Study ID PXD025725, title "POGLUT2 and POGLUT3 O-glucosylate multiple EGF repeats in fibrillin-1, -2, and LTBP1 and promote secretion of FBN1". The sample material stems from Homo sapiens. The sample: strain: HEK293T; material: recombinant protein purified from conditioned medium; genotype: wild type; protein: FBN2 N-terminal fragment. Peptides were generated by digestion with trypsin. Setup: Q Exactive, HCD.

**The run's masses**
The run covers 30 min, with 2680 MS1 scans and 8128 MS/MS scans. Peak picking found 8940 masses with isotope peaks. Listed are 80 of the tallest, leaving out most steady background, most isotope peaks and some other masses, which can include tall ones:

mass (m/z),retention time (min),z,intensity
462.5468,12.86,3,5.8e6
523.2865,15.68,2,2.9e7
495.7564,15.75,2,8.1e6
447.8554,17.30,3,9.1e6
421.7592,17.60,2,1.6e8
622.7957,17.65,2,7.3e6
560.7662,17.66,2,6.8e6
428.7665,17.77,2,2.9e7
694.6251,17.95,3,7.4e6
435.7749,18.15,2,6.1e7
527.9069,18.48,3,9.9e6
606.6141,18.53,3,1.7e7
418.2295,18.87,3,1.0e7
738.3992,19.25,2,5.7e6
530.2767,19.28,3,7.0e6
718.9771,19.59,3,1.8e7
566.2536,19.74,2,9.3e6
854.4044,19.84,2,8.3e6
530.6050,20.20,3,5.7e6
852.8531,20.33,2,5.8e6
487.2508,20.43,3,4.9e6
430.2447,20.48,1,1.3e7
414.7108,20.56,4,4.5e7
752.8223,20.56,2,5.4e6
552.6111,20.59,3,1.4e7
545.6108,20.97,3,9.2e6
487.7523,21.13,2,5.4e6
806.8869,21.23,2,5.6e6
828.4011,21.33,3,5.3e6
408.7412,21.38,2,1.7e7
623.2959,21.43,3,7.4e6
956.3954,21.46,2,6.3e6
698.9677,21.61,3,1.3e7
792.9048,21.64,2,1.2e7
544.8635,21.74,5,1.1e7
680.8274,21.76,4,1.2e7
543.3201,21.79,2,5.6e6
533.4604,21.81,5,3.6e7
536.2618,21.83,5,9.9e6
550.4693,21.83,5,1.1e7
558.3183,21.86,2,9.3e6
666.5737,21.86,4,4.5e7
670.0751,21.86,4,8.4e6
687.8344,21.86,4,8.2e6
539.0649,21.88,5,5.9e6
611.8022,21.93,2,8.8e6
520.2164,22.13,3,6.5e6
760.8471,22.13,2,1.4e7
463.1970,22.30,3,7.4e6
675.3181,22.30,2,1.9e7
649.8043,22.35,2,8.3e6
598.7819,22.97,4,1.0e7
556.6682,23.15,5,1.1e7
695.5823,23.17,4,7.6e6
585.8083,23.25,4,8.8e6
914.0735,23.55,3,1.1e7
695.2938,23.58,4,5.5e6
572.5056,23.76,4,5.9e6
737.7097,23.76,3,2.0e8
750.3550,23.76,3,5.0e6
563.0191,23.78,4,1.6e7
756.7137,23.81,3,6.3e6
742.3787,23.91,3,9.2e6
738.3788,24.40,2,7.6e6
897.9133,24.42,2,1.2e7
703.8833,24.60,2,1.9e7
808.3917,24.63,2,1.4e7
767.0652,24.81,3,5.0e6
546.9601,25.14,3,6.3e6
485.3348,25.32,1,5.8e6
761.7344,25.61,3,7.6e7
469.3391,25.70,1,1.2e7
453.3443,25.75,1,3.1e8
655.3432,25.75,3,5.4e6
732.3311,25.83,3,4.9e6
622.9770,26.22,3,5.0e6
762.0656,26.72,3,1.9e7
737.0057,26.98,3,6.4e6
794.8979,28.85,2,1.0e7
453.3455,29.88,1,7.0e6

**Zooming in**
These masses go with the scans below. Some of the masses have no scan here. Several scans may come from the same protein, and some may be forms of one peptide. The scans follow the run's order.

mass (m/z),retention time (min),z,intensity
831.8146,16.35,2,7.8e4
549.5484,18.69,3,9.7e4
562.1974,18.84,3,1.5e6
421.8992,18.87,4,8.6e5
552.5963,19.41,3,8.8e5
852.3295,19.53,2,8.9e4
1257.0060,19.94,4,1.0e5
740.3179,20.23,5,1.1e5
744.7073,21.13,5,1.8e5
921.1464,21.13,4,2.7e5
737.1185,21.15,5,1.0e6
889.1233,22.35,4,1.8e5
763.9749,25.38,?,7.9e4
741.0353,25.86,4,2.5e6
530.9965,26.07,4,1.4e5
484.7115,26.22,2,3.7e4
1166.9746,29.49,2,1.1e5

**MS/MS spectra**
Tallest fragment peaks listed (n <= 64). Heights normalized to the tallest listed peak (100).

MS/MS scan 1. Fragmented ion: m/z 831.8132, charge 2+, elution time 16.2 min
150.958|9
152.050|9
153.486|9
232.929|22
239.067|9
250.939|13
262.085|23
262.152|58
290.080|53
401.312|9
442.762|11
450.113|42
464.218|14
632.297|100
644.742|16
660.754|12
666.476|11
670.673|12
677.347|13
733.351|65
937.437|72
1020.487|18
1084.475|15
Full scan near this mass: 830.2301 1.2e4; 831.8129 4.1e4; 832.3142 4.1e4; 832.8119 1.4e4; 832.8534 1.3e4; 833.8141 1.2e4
Call: C[Carbamidomethyl]EC[Carbamidomethyl]EM[Oxidation]GFTPASDSR
ID confidence: high, 99%
Marked peaks:
| m/z | ion |
|---|---|
| 262.085 | a2 |
| 262.152 | y2 |
| 290.080 | b2 |
| 450.113 | b3 |
| 464.218 | y4 |
| 632.297 | y6 |
| 733.351 | y7 |
| 937.437 | y9 |
| 1084.475 | y10 |

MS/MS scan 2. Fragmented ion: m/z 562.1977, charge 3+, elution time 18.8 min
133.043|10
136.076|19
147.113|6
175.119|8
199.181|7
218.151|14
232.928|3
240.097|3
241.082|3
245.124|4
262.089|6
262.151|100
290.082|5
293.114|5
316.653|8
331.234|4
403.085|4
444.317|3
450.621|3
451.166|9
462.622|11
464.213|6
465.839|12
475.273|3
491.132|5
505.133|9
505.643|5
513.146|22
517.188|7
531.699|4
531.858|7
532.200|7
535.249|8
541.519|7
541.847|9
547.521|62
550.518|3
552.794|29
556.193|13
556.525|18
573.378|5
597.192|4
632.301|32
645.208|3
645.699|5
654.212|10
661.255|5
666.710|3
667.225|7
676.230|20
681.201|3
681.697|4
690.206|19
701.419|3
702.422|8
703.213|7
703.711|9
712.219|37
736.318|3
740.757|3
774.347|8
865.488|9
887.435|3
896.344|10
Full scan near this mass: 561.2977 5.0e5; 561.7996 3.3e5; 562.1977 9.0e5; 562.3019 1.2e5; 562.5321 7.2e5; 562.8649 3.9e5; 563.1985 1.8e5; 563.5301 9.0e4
Call: C[Carbamidomethyl]EC[Carbamidomethyl]EMGFTPASDSR plus a calcium ion in place of two protons (+37.947 Da), site not determined
ID confidence: low, 40%
Close rivals: something unlisted (low, 60%)
Marked peaks:
| m/z | ion |
|---|---|
| 133.043 | a1 |
| 175.119 | y1 |
| 245.124 | y2-17 |
| 262.089 | a2 |
| 262.151 | y2 |
| 290.082 | b2 |
| 316.653 | y6^2+ |
| 464.213 | y4 |
| 465.839 | y12^3+ |
| 535.249 | y5 |
| 556.193 | precursor-18^3+ |
| 556.525 | precursor-17^3+ |
| 632.301 | y6 |

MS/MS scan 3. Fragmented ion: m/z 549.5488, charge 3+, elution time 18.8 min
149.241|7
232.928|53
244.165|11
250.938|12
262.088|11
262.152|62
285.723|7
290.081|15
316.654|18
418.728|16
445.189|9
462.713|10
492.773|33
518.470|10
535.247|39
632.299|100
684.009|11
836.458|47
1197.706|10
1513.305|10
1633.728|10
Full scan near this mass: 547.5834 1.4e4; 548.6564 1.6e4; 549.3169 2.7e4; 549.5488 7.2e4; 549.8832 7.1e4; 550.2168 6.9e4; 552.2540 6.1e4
Compared with scan 1, this peptide measures about 15.99 Da lighter. The peaks in common include that scan's b2, y2 and y6.
Call: C[Carbamidomethyl]EC[Carbamidomethyl]EMGFTPASDSR
ID confidence: fairly high, 90%
Marked peaks:
| m/z | ion |
|---|---|
| 262.088 | a2 |
| 262.152 | y2 |
| 290.081 | b2 |
| 316.654 | y6^2+ |
| 535.247 | y5 |
| 632.299 | y6 |

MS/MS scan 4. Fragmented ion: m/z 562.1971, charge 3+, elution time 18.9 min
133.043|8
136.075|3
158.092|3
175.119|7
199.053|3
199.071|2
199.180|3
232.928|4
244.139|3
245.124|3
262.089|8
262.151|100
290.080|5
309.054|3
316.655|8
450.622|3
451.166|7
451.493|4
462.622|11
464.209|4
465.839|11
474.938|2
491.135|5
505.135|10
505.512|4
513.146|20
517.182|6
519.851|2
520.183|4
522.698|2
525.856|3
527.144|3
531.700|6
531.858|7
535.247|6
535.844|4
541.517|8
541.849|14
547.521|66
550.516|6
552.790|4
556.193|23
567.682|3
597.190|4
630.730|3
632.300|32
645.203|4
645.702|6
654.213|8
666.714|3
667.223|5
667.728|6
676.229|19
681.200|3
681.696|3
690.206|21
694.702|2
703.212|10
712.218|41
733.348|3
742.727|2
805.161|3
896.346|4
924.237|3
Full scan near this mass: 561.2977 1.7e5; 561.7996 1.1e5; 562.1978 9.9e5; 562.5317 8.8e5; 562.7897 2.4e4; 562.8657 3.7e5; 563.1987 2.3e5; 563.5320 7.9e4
Compared with scan 3, the neutral mass is about 37.94 Da heavier. The peaks in common include scan 3's b2, y2, y5, y6 and y6^2+.
Call: C[Carbamidomethyl]EC[Carbamidomethyl]EMGFTPASDSR + a calcium ion in place of two protons (+37.947 Da) (site open)
ID confidence: fairly high, 90%
Marked peaks:
| m/z | ion |
|---|---|
| 133.043 | a1 |
| 158.092 | y1-17 |
| 175.119 | y1 |
| 244.139 | y2-18 |
| 245.124 | y2-17 |
| 262.089 | a2 |
| 262.151 | y2 |
| 290.080 | b2 |
| 316.655 | y6^2+ |
| 464.209 | y4 |
| 465.839 | y12^3+ |
| 535.247 | y5 |
| 556.193 | precursor-18^3+ |
| 632.300 | y6 |
| 733.348 | y7 |
| 805.161 | b6 |

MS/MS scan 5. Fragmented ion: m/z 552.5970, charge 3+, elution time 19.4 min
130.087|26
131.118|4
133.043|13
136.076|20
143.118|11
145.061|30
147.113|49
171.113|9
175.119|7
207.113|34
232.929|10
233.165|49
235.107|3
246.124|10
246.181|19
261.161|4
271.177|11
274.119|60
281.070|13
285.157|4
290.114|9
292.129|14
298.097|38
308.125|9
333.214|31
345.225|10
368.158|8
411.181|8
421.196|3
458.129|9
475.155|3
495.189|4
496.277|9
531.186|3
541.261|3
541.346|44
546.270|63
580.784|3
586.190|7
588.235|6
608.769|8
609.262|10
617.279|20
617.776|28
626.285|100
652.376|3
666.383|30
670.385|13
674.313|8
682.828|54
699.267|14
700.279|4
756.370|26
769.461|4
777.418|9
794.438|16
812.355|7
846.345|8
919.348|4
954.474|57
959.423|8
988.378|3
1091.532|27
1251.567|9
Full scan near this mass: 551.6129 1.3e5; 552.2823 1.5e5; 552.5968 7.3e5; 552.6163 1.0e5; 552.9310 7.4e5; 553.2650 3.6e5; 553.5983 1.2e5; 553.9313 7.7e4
Call: GSFIC[Carbamidomethyl]HC[Carbamidomethyl]QLGYSVK
ID confidence: high, 99%
Marked peaks:
| m/z | ion |
|---|---|
| 130.087 | y1-17 |
| 133.043 | imm C(cam) |
| 136.076 | imm Y |
| 143.118 | LG-28 internal |
| 145.061 | b2 |
| 147.113 | y1 |
| 171.113 | LG internal |
| 207.113 | SF-28 internal |
| 233.165 | FI-28 internal |
| 235.107 | SF internal |
| 246.181 | y2 |
| 261.161 | FI internal |
| 274.119 | b3-18 |
| 290.114 | GYS-18 internal |
| 292.129 | b3 |
| 298.097 | C[Carbamidomethyl]H internal |
| 308.125 | GYS internal |
| 333.214 | y3 |
| 411.181 | IC[Carbamidomethyl]H internal |
| 458.129 | C[Carbamidomethyl]HC[Carbamidomethyl] internal |
| 496.277 | y4 |
| 546.270 | y9^2+ |
| 586.190 | C[Carbamidomethyl]HC[Carbamidomethyl]Q internal |
| 617.279 | y10-18^2+ |
| 617.776 | y10-17^2+ |
| 626.285 | y10^2+ |
| 666.383 | y6 |
| 674.313 | y11-17^2+ |
| 682.828 | y11^2+ |
| 777.418 | y7-17 |
| 794.438 | y7 |
| 954.474 | y8 |
| 1091.532 | y9 |
| 1251.567 | y10 |

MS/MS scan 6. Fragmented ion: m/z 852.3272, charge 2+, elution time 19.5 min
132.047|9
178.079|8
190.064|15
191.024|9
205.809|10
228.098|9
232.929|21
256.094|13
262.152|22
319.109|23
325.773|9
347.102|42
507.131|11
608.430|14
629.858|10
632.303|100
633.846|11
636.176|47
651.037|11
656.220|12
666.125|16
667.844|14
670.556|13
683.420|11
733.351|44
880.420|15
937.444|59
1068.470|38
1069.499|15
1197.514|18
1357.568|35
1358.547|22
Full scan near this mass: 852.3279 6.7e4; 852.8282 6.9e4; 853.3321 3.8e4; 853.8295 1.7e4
Compared with scan 3, this peptide measures about 57.02 Da heavier. Recurring here: that scan's y2 and y6. Moved by the same mass: scan 3's b2 to 347.102.
Call: [Carbamidomethyl]-C[Carbamidomethyl]EC[Carbamidomethyl]EMGFTPASDSR
ID confidence: medium, 70%
Close rivals: something unlisted (very low, 30%)
Marked peaks:
| m/z | ion |
|---|---|
| 190.064 | a1 |
| 262.152 | y2 |
| 319.109 | a2 |
| 347.102 | b2 |
| 507.131 | b3 |
| 632.303 | y6 |
| 636.176 | b4 |
| 733.351 | y7 |
| 880.420 | y8 |
| 937.444 | y9 |
| 1068.470 | y10 |
| 1197.514 | y11 |
| 1357.568 | y12 |

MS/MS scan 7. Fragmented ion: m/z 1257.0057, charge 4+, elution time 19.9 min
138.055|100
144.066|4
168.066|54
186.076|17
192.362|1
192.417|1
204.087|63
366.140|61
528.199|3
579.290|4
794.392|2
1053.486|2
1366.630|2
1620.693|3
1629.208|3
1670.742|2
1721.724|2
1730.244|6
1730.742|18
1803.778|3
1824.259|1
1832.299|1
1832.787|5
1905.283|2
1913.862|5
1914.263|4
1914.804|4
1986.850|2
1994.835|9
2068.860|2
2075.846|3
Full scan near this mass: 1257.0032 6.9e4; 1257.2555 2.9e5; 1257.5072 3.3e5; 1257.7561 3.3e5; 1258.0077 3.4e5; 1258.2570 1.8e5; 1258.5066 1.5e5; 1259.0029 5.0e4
Call: no reliable match

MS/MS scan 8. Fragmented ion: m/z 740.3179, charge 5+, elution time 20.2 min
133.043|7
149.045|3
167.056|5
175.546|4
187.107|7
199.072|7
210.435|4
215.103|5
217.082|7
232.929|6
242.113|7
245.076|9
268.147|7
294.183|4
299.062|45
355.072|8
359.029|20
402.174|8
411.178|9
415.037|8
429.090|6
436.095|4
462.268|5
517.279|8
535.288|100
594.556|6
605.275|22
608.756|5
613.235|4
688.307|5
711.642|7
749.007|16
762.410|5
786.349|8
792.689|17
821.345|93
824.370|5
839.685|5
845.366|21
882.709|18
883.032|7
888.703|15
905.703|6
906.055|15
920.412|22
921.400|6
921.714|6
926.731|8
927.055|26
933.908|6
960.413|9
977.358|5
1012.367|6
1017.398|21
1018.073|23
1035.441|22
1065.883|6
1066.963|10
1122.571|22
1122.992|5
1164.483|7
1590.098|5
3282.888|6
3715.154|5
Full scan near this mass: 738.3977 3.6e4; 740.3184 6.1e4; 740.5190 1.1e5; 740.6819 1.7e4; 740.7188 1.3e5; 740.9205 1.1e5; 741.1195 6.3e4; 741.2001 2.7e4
Call: KGTTGC[Carbamidomethyl]TDVDEC[Carbamidomethyl]EIGAHNC[Carbamidomethyl]DM[Oxidation]HASC[Carbamidomethyl]LNIPGSFK
ID confidence: fairly high, 90%
Marked peaks:
| m/z | ion |
|---|---|
| 133.043 | imm C(cam) |
| 187.107 | DV-28 internal |
| 199.072 | TD-18 internal |
| 215.103 | DV internal |
| 217.082 | TD internal |
| 242.113 | PGS internal |
| 245.076 | DE internal |
| 268.147 | y5^2+ |
| 294.183 | y2 |
| 402.174 | b8-18^2+ |
| 411.178 | b8^2+ |
| 517.279 | y5-18 |
| 535.288 | y5 |
| 605.275 | b6 |
| 688.307 | b7-18 |
| 749.007 | y20^3+ |
| 762.410 | y7 |
| 821.345 | b8 |
| 845.366 | y22^3+ |
| 920.412 | b9 |
| 926.731 | y24^3+ |
| 933.908 | y16^2+ |
| 1017.398 | b27^3+ |
| 1035.441 | b10 |
| 1122.571 | y10 |
| 1122.992 | y20^2+ |
| 1164.483 | b11 |

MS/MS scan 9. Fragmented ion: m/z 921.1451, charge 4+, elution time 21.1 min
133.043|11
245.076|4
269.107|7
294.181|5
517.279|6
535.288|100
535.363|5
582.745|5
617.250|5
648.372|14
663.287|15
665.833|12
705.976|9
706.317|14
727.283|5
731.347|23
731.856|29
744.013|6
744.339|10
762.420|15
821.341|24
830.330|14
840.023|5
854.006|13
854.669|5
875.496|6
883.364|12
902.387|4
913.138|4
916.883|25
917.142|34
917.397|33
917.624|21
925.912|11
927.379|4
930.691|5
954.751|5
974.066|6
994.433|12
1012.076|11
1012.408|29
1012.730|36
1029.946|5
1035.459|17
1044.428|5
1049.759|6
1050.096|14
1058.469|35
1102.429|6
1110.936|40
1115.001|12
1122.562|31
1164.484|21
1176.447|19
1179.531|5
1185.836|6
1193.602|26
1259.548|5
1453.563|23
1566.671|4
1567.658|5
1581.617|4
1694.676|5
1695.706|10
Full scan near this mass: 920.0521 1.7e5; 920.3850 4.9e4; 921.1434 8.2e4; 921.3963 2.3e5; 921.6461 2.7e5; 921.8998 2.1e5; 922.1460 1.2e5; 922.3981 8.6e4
Compared with scan 8, this peptide measures about 16.00 Da lighter. Recurring here: that scan's b8, b10, b11, y2, y5, y7 and y10. Moved by the same mass, divided by the ion's charge: scan 8's b27^3+ to 1012.076, y16^2+ to 925.912, y20^2+ to 1115.001, y22^3+ to 840.023.
Call: KGTTGC[Carbamidomethyl]TDVDEC[Carbamidomethyl]EIGAHNC[Carbamidomethyl]DMHASC[Carbamidomethyl]LNIPGSFK
ID confidence: high, 99%
Marked peaks:
| m/z | ion |
|---|---|
| 133.043 | imm C(cam) |
| 245.076 | DE internal |
| 269.107 | MH internal |
| 294.181 | y2 |
| 517.279 | y5-18 |
| 535.288 | y5 |
| 582.745 | b11^2+ |
| 648.372 | y6 |
| 663.287 | y17^3+ |
| 665.833 | y12^2+ |
| 705.976 | y19^3+ |
| 706.317 | b7 |
| 727.283 | b13^2+ |
| 731.347 | y13^2+ |
| 762.420 | y7 |
| 821.341 | b8 |
| 830.330 | b22^3+ |
| 840.023 | y22^3+ |
| 854.006 | b23^3+ |
| 875.496 | y8 |
| 902.387 | b9-18 |
| 916.883 | precursor-17^4+ |
| 917.142 | precursor-17^4+ 13C |
| 917.397 | y16-17^2+ |
| 925.912 | y16^2+ |
| 974.066 | b26^3+ |
| 994.433 | y17^2+ |
| 1012.076 | b27^3+ |
| 1012.408 | b27^3+ 13C |
| 1029.946 | y18^2+ |
| 1035.459 | b10 |
| 1044.428 | b19-18^2+ |
| 1049.759 | b28^3+ |
| 1050.096 | b28^3+ 13C |
| 1058.469 | y19^2+ |
| 1102.429 | b20-17^2+ |
| 1110.936 | b20^2+ |
| 1115.001 | y20^2+ |
| 1122.562 | y10 |
| 1164.484 | b11 |
| 1176.447 | b21^2+ |
| 1179.531 | y21^2+ |
| 1193.602 | y11 |
| 1259.548 | y22^2+ |
| 1453.563 | b13 |
| 1566.671 | b14 |
| 1694.676 | b16 |

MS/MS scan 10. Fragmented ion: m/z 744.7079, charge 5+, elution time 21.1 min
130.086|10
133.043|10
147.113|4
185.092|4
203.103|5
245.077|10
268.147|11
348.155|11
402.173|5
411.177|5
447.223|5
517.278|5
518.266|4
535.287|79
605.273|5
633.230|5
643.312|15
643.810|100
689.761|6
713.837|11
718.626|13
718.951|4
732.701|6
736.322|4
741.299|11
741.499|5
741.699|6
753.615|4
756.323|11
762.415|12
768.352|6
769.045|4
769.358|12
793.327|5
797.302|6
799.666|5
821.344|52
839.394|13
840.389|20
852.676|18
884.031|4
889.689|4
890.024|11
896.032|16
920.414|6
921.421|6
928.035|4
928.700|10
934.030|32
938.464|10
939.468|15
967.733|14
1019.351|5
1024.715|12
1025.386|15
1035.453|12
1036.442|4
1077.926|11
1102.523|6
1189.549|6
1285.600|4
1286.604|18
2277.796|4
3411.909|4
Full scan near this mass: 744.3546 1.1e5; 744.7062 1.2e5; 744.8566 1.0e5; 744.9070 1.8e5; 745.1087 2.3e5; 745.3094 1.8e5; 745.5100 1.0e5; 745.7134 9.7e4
Call: none found

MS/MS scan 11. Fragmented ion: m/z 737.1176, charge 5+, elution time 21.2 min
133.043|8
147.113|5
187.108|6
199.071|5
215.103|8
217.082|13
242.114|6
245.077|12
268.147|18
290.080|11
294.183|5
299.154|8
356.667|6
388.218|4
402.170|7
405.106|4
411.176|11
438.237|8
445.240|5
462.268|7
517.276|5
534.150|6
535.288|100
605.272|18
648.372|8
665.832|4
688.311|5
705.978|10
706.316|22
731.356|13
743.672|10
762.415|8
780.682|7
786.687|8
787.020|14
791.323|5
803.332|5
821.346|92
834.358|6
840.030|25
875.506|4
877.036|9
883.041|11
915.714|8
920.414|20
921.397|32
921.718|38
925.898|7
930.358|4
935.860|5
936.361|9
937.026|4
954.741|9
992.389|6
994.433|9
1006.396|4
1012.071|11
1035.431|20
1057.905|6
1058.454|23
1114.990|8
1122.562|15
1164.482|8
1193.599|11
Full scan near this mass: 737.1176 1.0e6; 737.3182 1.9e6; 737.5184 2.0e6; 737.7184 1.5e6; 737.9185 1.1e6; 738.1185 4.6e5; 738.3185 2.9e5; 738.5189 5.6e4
The same neutral mass as scan 9, at another charge and at about the same time. Recurring here: scan 9's y11, y12^2+, y13^2+, y16^2+, y17^2+, y19^2+, y19^3+ and y22^3+.
Call: KGTTGC[Carbamidomethyl]TDVDEC[Carbamidomethyl]EIGAHNC[Carbamidomethyl]DMHASC[Carbamidomethyl]LNIPGSFK
ID confidence: high, 99%
Marked peaks:
| m/z | ion |
|---|---|
| 133.043 | imm C(cam) |
| 147.113 | y1 |
| 187.108 | DV-28 internal |
| 199.071 | TD-18 internal |
| 215.103 | DV internal |
| 217.082 | TD internal |
| 242.114 | PGS internal |
| 245.077 | DE internal |
| 268.147 | y5^2+ |
| 290.080 | EC[Carbamidomethyl] internal |
| 294.183 | y2 |
| 388.218 | b4 |
| 402.170 | b8-18^2+ |
| 405.106 | DEC[Carbamidomethyl] internal |
| 411.176 | b8^2+ |
| 438.237 | y4 |
| 445.240 | b5 |
| 517.276 | y5-18 |
| 534.150 | DEC[Carbamidomethyl]E internal |
| 535.288 | y5 |
| 605.272 | b6 |
| 648.372 | y6 |
| 665.832 | y12^2+ |
| 688.311 | b7-18 |
| 705.978 | y19^3+ |
| 706.316 | b7 |
| 731.356 | y13^2+ |
| 743.672 | y20^3+ |
| 762.415 | y7 |
| 786.687 | y21^3+ |
| 787.020 | y21^3+ 13C |
| 803.332 | b8-18 |
| 821.346 | b8 |
| 840.030 | y22^3+ |
| 875.506 | y8 |
| 883.041 | y23^3+ |
| 920.414 | b9 |
| 925.898 | y16^2+ |
| 936.361 | b25^3+ |
| 994.433 | y17^2+ |
| 1012.071 | b27^3+ |
| 1035.431 | b10 |
| 1058.454 | y19^2+ |
| 1122.562 | y10 |
| 1164.482 | b11 |
| 1193.599 | y11 |

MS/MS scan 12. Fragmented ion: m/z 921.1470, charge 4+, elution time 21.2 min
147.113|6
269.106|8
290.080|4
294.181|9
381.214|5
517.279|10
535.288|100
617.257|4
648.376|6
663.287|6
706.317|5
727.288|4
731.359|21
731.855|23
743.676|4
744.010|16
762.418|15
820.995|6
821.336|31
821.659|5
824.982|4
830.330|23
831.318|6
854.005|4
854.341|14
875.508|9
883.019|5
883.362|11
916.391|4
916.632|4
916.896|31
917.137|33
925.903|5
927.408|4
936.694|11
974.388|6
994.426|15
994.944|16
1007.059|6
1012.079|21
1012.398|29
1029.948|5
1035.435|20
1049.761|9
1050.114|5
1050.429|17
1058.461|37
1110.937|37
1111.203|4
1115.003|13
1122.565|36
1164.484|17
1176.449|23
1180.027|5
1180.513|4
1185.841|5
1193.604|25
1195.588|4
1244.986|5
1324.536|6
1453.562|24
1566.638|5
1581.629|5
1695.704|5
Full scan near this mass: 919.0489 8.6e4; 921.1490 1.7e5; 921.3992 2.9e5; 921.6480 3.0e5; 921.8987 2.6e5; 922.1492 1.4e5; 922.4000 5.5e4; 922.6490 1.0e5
The same neutral mass as scan 11, in a different charge state and at about the same time. The peaks in common include that scan's y8, y10, y11, y13^2+, y16^2+, y17^2+, y19^2+ and y20^3+.
Call: KGTTGC[Carbamidomethyl]TDVDEC[Carbamidomethyl]EIGAHNC[Carbamidomethyl]DMHASC[Carbamidomethyl]LNIPGSFK
ID confidence: high, 99%
Marked peaks:
| m/z | ion |
|---|---|
| 147.113 | y1 |
| 269.106 | MH internal |
| 290.080 | EC[Carbamidomethyl] internal |
| 294.181 | y2 |
| 381.214 | y3 |
| 517.279 | y5-18 |
| 535.288 | y5 |
| 648.376 | y6 |
| 663.287 | y17^3+ |
| 706.317 | b7 |
| 727.288 | b13^2+ |
| 731.359 | y13^2+ |
| 731.855 | y13^2+ 13C |
| 743.676 | y20^3+ |
| 762.418 | y7 |
| 821.336 | b8 |
| 830.330 | b22^3+ |
| 854.005 | b23^3+ |
| 875.508 | y8 |
| 883.019 | b24^3+ |
| 916.391 | b17^2+ |
| 916.632 | precursor-18^4+ |
| 916.896 | precursor-17^4+ |
| 925.903 | y16^2+ |
| 994.426 | y17^2+ |
| 1012.079 | b27^3+ |
| 1029.948 | y18^2+ |
| 1035.435 | b10 |
| 1049.761 | b28^3+ |
| 1058.461 | y19^2+ |
| 1110.937 | b20^2+ |
| 1115.003 | y20^2+ |
| 1122.565 | y10 |
| 1164.484 | b11 |
| 1176.449 | b21^2+ |
| 1193.604 | y11 |
| 1244.986 | b22^2+ |
| 1324.536 | b12 |
| 1453.562 | b13 |
| 1566.638 | b14 |

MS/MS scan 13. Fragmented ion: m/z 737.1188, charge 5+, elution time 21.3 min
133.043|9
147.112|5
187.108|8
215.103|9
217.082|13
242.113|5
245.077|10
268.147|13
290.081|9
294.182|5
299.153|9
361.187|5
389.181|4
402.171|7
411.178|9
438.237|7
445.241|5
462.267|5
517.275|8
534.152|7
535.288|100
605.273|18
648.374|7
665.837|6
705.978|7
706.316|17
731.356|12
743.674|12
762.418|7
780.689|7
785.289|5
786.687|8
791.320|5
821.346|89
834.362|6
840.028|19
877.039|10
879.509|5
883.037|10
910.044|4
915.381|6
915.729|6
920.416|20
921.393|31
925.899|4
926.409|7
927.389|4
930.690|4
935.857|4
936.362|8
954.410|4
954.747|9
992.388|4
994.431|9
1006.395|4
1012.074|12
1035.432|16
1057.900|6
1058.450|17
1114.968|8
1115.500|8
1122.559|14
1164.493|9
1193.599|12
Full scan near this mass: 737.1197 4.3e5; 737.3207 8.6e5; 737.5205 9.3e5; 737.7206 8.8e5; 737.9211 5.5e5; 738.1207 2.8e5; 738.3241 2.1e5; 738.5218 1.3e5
Same neutral mass as scan 12, in a different charge state and at about the same time. Shared peaks include that scan's y7, y10, y11, y13^2+, y16^2+, y17^2+, y19^2+ and y20^3+.
Call: KGTTGC[Carbamidomethyl]TDVDEC[Carbamidomethyl]EIGAHNC[Carbamidomethyl]DMHASC[Carbamidomethyl]LNIPGSFK
ID confidence: high, 99%
Marked peaks:
| m/z | ion |
|---|---|
| 133.043 | imm C(cam) |
| 147.112 | y1 |
| 187.108 | DV-28 internal |
| 215.103 | DV internal |
| 217.082 | TD internal |
| 242.113 | PGS internal |
| 245.077 | DE internal |
| 268.147 | y5^2+ |
| 290.081 | EC[Carbamidomethyl] internal |
| 294.182 | y2 |
| 389.181 | PGSF internal |
| 402.171 | b8-18^2+ |
| 411.178 | b8^2+ |
| 438.237 | y4 |
| 445.241 | b5 |
| 517.275 | y5-18 |
| 534.152 | DEC[Carbamidomethyl]E internal |
| 535.288 | y5 |
| 605.273 | b6 |
| 648.374 | y6 |
| 665.837 | y12^2+ |
| 705.978 | y19^3+ |
| 706.316 | b7 |
| 731.356 | y13^2+ |
| 743.674 | y20^3+ |
| 762.418 | y7 |
| 786.687 | y21^3+ |
| 821.346 | b8 |
| 840.028 | y22^3+ |
| 883.037 | y23^3+ |
| 920.416 | b9 |
| 921.393 | y24^3+ |
| 925.899 | y16^2+ |
| 926.409 | y16^2+ 13C |
| 936.362 | b25^3+ |
| 954.410 | y25^3+ |
| 954.747 | y25^3+ 13C |
| 994.431 | y17^2+ |
| 1012.074 | b27^3+ |
| 1035.432 | b10 |
| 1058.450 | y19^2+ |
| 1122.559 | y10 |
| 1164.493 | b11 |
| 1193.599 | y11 |

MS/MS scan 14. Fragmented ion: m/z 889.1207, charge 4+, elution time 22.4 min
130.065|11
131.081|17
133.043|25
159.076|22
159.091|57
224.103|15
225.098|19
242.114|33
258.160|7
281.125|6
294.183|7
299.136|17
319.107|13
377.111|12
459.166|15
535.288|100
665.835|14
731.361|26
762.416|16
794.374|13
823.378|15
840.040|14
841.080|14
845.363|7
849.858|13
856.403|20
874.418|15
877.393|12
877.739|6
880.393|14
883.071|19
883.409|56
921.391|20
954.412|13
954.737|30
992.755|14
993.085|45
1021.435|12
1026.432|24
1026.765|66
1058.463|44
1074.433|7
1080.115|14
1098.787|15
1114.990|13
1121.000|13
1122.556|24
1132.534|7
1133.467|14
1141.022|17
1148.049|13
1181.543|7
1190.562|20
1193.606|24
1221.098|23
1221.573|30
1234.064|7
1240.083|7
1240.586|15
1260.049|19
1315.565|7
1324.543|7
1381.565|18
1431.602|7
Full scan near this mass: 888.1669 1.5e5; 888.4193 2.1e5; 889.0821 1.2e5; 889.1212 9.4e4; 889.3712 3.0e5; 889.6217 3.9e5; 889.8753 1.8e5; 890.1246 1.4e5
Against scan 9, this peptide measures about 128.10 Da lighter. Recurring here: that scan's y7, y10, y11, y12^2+, y13^2+, y19^2+, y20^2+ and y22^3+.
Call: GTTGC[Carbamidomethyl]TDVDEC[Carbamidomethyl]EIGAHNC[Carbamidomethyl]DMHASC[Carbamidomethyl]LNIPGSFK
ID confidence: high, 99%
Marked peaks:
| m/z | ion |
|---|---|
| 131.081 | a2 |
| 133.043 | imm C(cam) |
| 159.076 | b2 |
| 242.114 | b3-18 |
| 294.183 | y2 |
| 299.136 | b4-18 |
| 319.107 | TGC[Carbamidomethyl] internal |
| 377.111 | C[Carbamidomethyl]TD internal |
| 459.166 | b5-18 |
| 535.288 | y5 |
| 665.835 | y12^2+ |
| 731.361 | y13^2+ |
| 762.416 | y7 |
| 840.040 | y22^3+ |
| 921.391 | y24^3+ |
| 954.412 | y25^3+ |
| 992.755 | y26^3+ |
| 993.085 | y26^3+ 13C |
| 1021.435 | y18-17^2+ |
| 1026.432 | y27^3+ |
| 1026.765 | y27^3+ 13C |
| 1058.463 | y19^2+ |
| 1098.787 | y29^3+ |
| 1114.990 | y20^2+ |
| 1122.556 | y10 |
| 1193.606 | y11 |
| 1315.565 | y23-17^2+ |
| 1381.565 | y24^2+ |

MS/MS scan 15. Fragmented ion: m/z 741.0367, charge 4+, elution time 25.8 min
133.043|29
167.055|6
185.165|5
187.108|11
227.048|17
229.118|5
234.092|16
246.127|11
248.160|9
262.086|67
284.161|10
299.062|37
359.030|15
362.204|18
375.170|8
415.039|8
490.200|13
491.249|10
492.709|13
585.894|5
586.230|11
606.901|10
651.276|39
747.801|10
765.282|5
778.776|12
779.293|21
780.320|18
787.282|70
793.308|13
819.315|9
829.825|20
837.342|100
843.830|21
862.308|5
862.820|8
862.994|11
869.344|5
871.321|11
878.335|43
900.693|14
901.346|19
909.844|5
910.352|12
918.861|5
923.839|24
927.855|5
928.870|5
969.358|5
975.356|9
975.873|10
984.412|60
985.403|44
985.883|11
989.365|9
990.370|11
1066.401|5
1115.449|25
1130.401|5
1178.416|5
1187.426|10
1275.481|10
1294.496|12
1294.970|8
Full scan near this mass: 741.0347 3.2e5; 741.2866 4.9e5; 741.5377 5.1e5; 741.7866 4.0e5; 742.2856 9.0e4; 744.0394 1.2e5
Call: none found

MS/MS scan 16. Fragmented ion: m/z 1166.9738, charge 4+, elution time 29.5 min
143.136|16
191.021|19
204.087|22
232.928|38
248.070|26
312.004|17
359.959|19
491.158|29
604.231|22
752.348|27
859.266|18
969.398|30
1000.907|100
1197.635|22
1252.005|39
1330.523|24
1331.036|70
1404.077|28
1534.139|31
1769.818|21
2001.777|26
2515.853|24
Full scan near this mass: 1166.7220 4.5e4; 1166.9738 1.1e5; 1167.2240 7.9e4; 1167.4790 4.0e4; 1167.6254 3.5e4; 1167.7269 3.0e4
Call: SC[Carbamidomethyl]QDIDEC[Carbamidomethyl]SFQNIC[Carbamidomethyl]VFGTC[Carbamidomethyl]NNLP[Oxidation]GMFHC[Carbamidomethyl]IC[Carbamidomethyl]DDGYELDR with an M+2 precursor
ID confidence: very low, 35%
Close rivals: SC[Carbamidomethyl]QDIDEC[Carbamidomethyl]SFQNIC[Carbamidomethyl]VFGTC[Carbamidomethyl]NNLPGM[Oxidation]FHC[Carbamidomethyl]IC[Carbamidomethyl]DDGYELDR with an M+2 precursor (very low, 20%); something unlisted (low, 45%)
The fragments leave the site open.
Marked peaks, assuming the first:
| m/z | ion |
|---|---|
| 248.070 | b2 |
| 491.158 | b4 |
| 604.231 | b5 |
| 752.348 | y6 |
| 969.398 | y24^3+ |
| 1000.907 | y16^2+ |
| 1330.523 | y22^2+ |
| 1331.036 | y22^2+ 13C |
| 1404.077 | y23^2+ |

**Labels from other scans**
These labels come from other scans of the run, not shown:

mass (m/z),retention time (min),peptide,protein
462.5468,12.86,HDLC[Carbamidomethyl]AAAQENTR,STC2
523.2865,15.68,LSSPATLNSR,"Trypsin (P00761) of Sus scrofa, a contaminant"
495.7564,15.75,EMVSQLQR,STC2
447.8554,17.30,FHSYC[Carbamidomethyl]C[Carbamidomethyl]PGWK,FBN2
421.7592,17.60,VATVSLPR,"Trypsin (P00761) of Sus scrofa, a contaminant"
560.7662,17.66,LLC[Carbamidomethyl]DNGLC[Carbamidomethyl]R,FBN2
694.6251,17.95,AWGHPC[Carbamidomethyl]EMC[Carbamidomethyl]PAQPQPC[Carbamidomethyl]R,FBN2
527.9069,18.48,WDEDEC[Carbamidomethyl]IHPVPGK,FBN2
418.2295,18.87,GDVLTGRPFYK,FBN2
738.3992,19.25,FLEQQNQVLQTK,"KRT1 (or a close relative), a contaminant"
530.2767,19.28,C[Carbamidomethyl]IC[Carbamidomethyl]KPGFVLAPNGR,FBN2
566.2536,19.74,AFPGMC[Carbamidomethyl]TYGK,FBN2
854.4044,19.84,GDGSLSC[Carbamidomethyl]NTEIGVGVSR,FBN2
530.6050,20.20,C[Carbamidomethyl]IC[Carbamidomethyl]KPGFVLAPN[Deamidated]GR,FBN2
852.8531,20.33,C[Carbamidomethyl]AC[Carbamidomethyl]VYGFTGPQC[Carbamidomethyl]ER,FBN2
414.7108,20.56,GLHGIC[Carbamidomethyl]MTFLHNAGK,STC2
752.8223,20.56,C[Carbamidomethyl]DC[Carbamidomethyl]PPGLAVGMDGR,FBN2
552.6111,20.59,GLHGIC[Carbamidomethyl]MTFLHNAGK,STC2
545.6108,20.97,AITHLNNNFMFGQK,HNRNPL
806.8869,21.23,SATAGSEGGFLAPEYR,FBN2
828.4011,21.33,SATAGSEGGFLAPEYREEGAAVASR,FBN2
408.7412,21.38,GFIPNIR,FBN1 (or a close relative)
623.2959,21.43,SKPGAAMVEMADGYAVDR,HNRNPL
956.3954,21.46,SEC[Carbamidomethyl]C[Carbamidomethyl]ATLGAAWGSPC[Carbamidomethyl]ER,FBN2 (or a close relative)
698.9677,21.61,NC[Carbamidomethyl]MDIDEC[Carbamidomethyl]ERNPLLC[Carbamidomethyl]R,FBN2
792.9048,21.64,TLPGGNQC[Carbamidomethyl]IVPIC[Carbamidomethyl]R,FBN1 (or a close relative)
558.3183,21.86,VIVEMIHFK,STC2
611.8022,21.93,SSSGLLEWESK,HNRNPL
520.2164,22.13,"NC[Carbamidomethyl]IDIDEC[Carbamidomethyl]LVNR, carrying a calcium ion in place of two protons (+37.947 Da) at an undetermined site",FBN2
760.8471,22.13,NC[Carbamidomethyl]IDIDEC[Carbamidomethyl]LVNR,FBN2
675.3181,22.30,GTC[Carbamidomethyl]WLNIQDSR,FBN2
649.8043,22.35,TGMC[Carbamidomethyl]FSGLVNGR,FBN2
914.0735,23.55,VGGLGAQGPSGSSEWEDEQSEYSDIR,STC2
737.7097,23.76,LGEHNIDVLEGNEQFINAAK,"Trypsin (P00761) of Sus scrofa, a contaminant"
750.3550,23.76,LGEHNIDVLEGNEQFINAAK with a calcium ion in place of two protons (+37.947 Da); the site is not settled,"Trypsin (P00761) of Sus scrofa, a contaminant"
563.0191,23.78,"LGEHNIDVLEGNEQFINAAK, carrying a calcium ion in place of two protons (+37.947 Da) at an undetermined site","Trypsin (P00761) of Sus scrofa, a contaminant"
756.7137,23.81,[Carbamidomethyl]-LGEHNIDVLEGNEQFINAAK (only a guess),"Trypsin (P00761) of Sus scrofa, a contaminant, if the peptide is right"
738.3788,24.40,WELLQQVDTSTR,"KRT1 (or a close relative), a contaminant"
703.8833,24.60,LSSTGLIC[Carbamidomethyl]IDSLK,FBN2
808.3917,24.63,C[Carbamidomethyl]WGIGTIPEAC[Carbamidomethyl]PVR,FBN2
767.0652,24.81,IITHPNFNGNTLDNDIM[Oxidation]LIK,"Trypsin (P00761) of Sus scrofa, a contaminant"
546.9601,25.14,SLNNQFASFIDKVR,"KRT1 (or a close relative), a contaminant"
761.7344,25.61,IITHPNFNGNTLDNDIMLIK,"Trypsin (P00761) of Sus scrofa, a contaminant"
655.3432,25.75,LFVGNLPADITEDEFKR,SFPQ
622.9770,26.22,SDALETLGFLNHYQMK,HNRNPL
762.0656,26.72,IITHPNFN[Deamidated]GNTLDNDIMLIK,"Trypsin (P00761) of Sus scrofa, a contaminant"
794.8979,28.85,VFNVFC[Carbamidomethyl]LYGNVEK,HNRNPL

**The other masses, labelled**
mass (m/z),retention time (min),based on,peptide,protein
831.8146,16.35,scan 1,C[Carbamidomethyl]EC[Carbamidomethyl]EM[Oxidation]GFTPASDSR,FBN2
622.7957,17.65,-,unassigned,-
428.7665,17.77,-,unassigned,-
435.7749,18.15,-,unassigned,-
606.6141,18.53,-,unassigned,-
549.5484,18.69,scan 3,C[Carbamidomethyl]EC[Carbamidomethyl]EMGFTPASDSR,FBN2
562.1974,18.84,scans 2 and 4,C[Carbamidomethyl]EC[Carbamidomethyl]EMGFTPASDSR with a calcium ion in place of two protons (+37.947 Da); the site is not settled,FBN2
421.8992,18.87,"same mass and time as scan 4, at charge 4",C[Carbamidomethyl]EC[Carbamidomethyl]EMGFTPASDSR with a calcium ion in place of two protons (+37.947 Da) (unlocalised),FBN2
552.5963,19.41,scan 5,GSFIC[Carbamidomethyl]HC[Carbamidomethyl]QLGYSVK,FBN2
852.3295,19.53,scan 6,[Carbamidomethyl]-C[Carbamidomethyl]EC[Carbamidomethyl]EMGFTPASDSR (uncertain),"FBN2, if the peptide is right"
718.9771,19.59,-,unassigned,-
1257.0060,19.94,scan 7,unassigned,-
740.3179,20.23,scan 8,KGTTGC[Carbamidomethyl]TDVDEC[Carbamidomethyl]EIGAHNC[Carbamidomethyl]DM[Oxidation]HASC[Carbamidomethyl]LNIPGSFK,FBN2
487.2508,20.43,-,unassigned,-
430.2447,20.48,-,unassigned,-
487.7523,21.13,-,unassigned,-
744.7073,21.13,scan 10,unassigned,-
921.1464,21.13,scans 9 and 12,KGTTGC[Carbamidomethyl]TDVDEC[Carbamidomethyl]EIGAHNC[Carbamidomethyl]DMHASC[Carbamidomethyl]LNIPGSFK,FBN2
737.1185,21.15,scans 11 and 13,KGTTGC[Carbamidomethyl]TDVDEC[Carbamidomethyl]EIGAHNC[Carbamidomethyl]DMHASC[Carbamidomethyl]LNIPGSFK,FBN2
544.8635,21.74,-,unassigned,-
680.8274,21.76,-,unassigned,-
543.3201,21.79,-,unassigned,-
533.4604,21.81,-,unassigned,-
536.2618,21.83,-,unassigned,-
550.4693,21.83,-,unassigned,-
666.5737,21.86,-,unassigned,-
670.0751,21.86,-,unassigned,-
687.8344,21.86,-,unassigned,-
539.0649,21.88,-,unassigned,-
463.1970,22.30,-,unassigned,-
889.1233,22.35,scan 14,GTTGC[Carbamidomethyl]TDVDEC[Carbamidomethyl]EIGAHNC[Carbamidomethyl]DMHASC[Carbamidomethyl]LNIPGSFK,FBN2
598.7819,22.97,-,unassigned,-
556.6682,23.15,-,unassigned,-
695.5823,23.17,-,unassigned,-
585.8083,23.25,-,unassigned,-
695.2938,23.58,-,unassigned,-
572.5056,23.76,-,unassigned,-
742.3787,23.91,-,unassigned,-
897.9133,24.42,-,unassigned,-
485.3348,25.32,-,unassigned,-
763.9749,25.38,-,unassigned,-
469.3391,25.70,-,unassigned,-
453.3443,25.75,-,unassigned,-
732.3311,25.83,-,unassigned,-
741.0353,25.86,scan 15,unassigned,-
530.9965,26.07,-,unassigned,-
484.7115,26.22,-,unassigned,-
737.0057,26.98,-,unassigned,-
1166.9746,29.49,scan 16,SC[Carbamidomethyl]QDIDEC[Carbamidomethyl]SFQNIC[Carbamidomethyl]VFGTC[Carbamidomethyl]NNLP[Oxidation]GMFHC[Carbamidomethyl]IC[Carbamidomethyl]DDGYELDR with an M+2 precursor (only a guess),"FBN2, if the peptide is right"
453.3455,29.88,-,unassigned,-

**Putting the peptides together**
- Scans 1, 3, 4, 5, 8, 9, 11, 12, 13 and 14: 4 peptides of Fibrillin-2 (FBN2, P35556). These scans cover residues 1346-1392 and 1474-1487 of its 2912 residues. Scans 2, 6 and 16 may belong here too.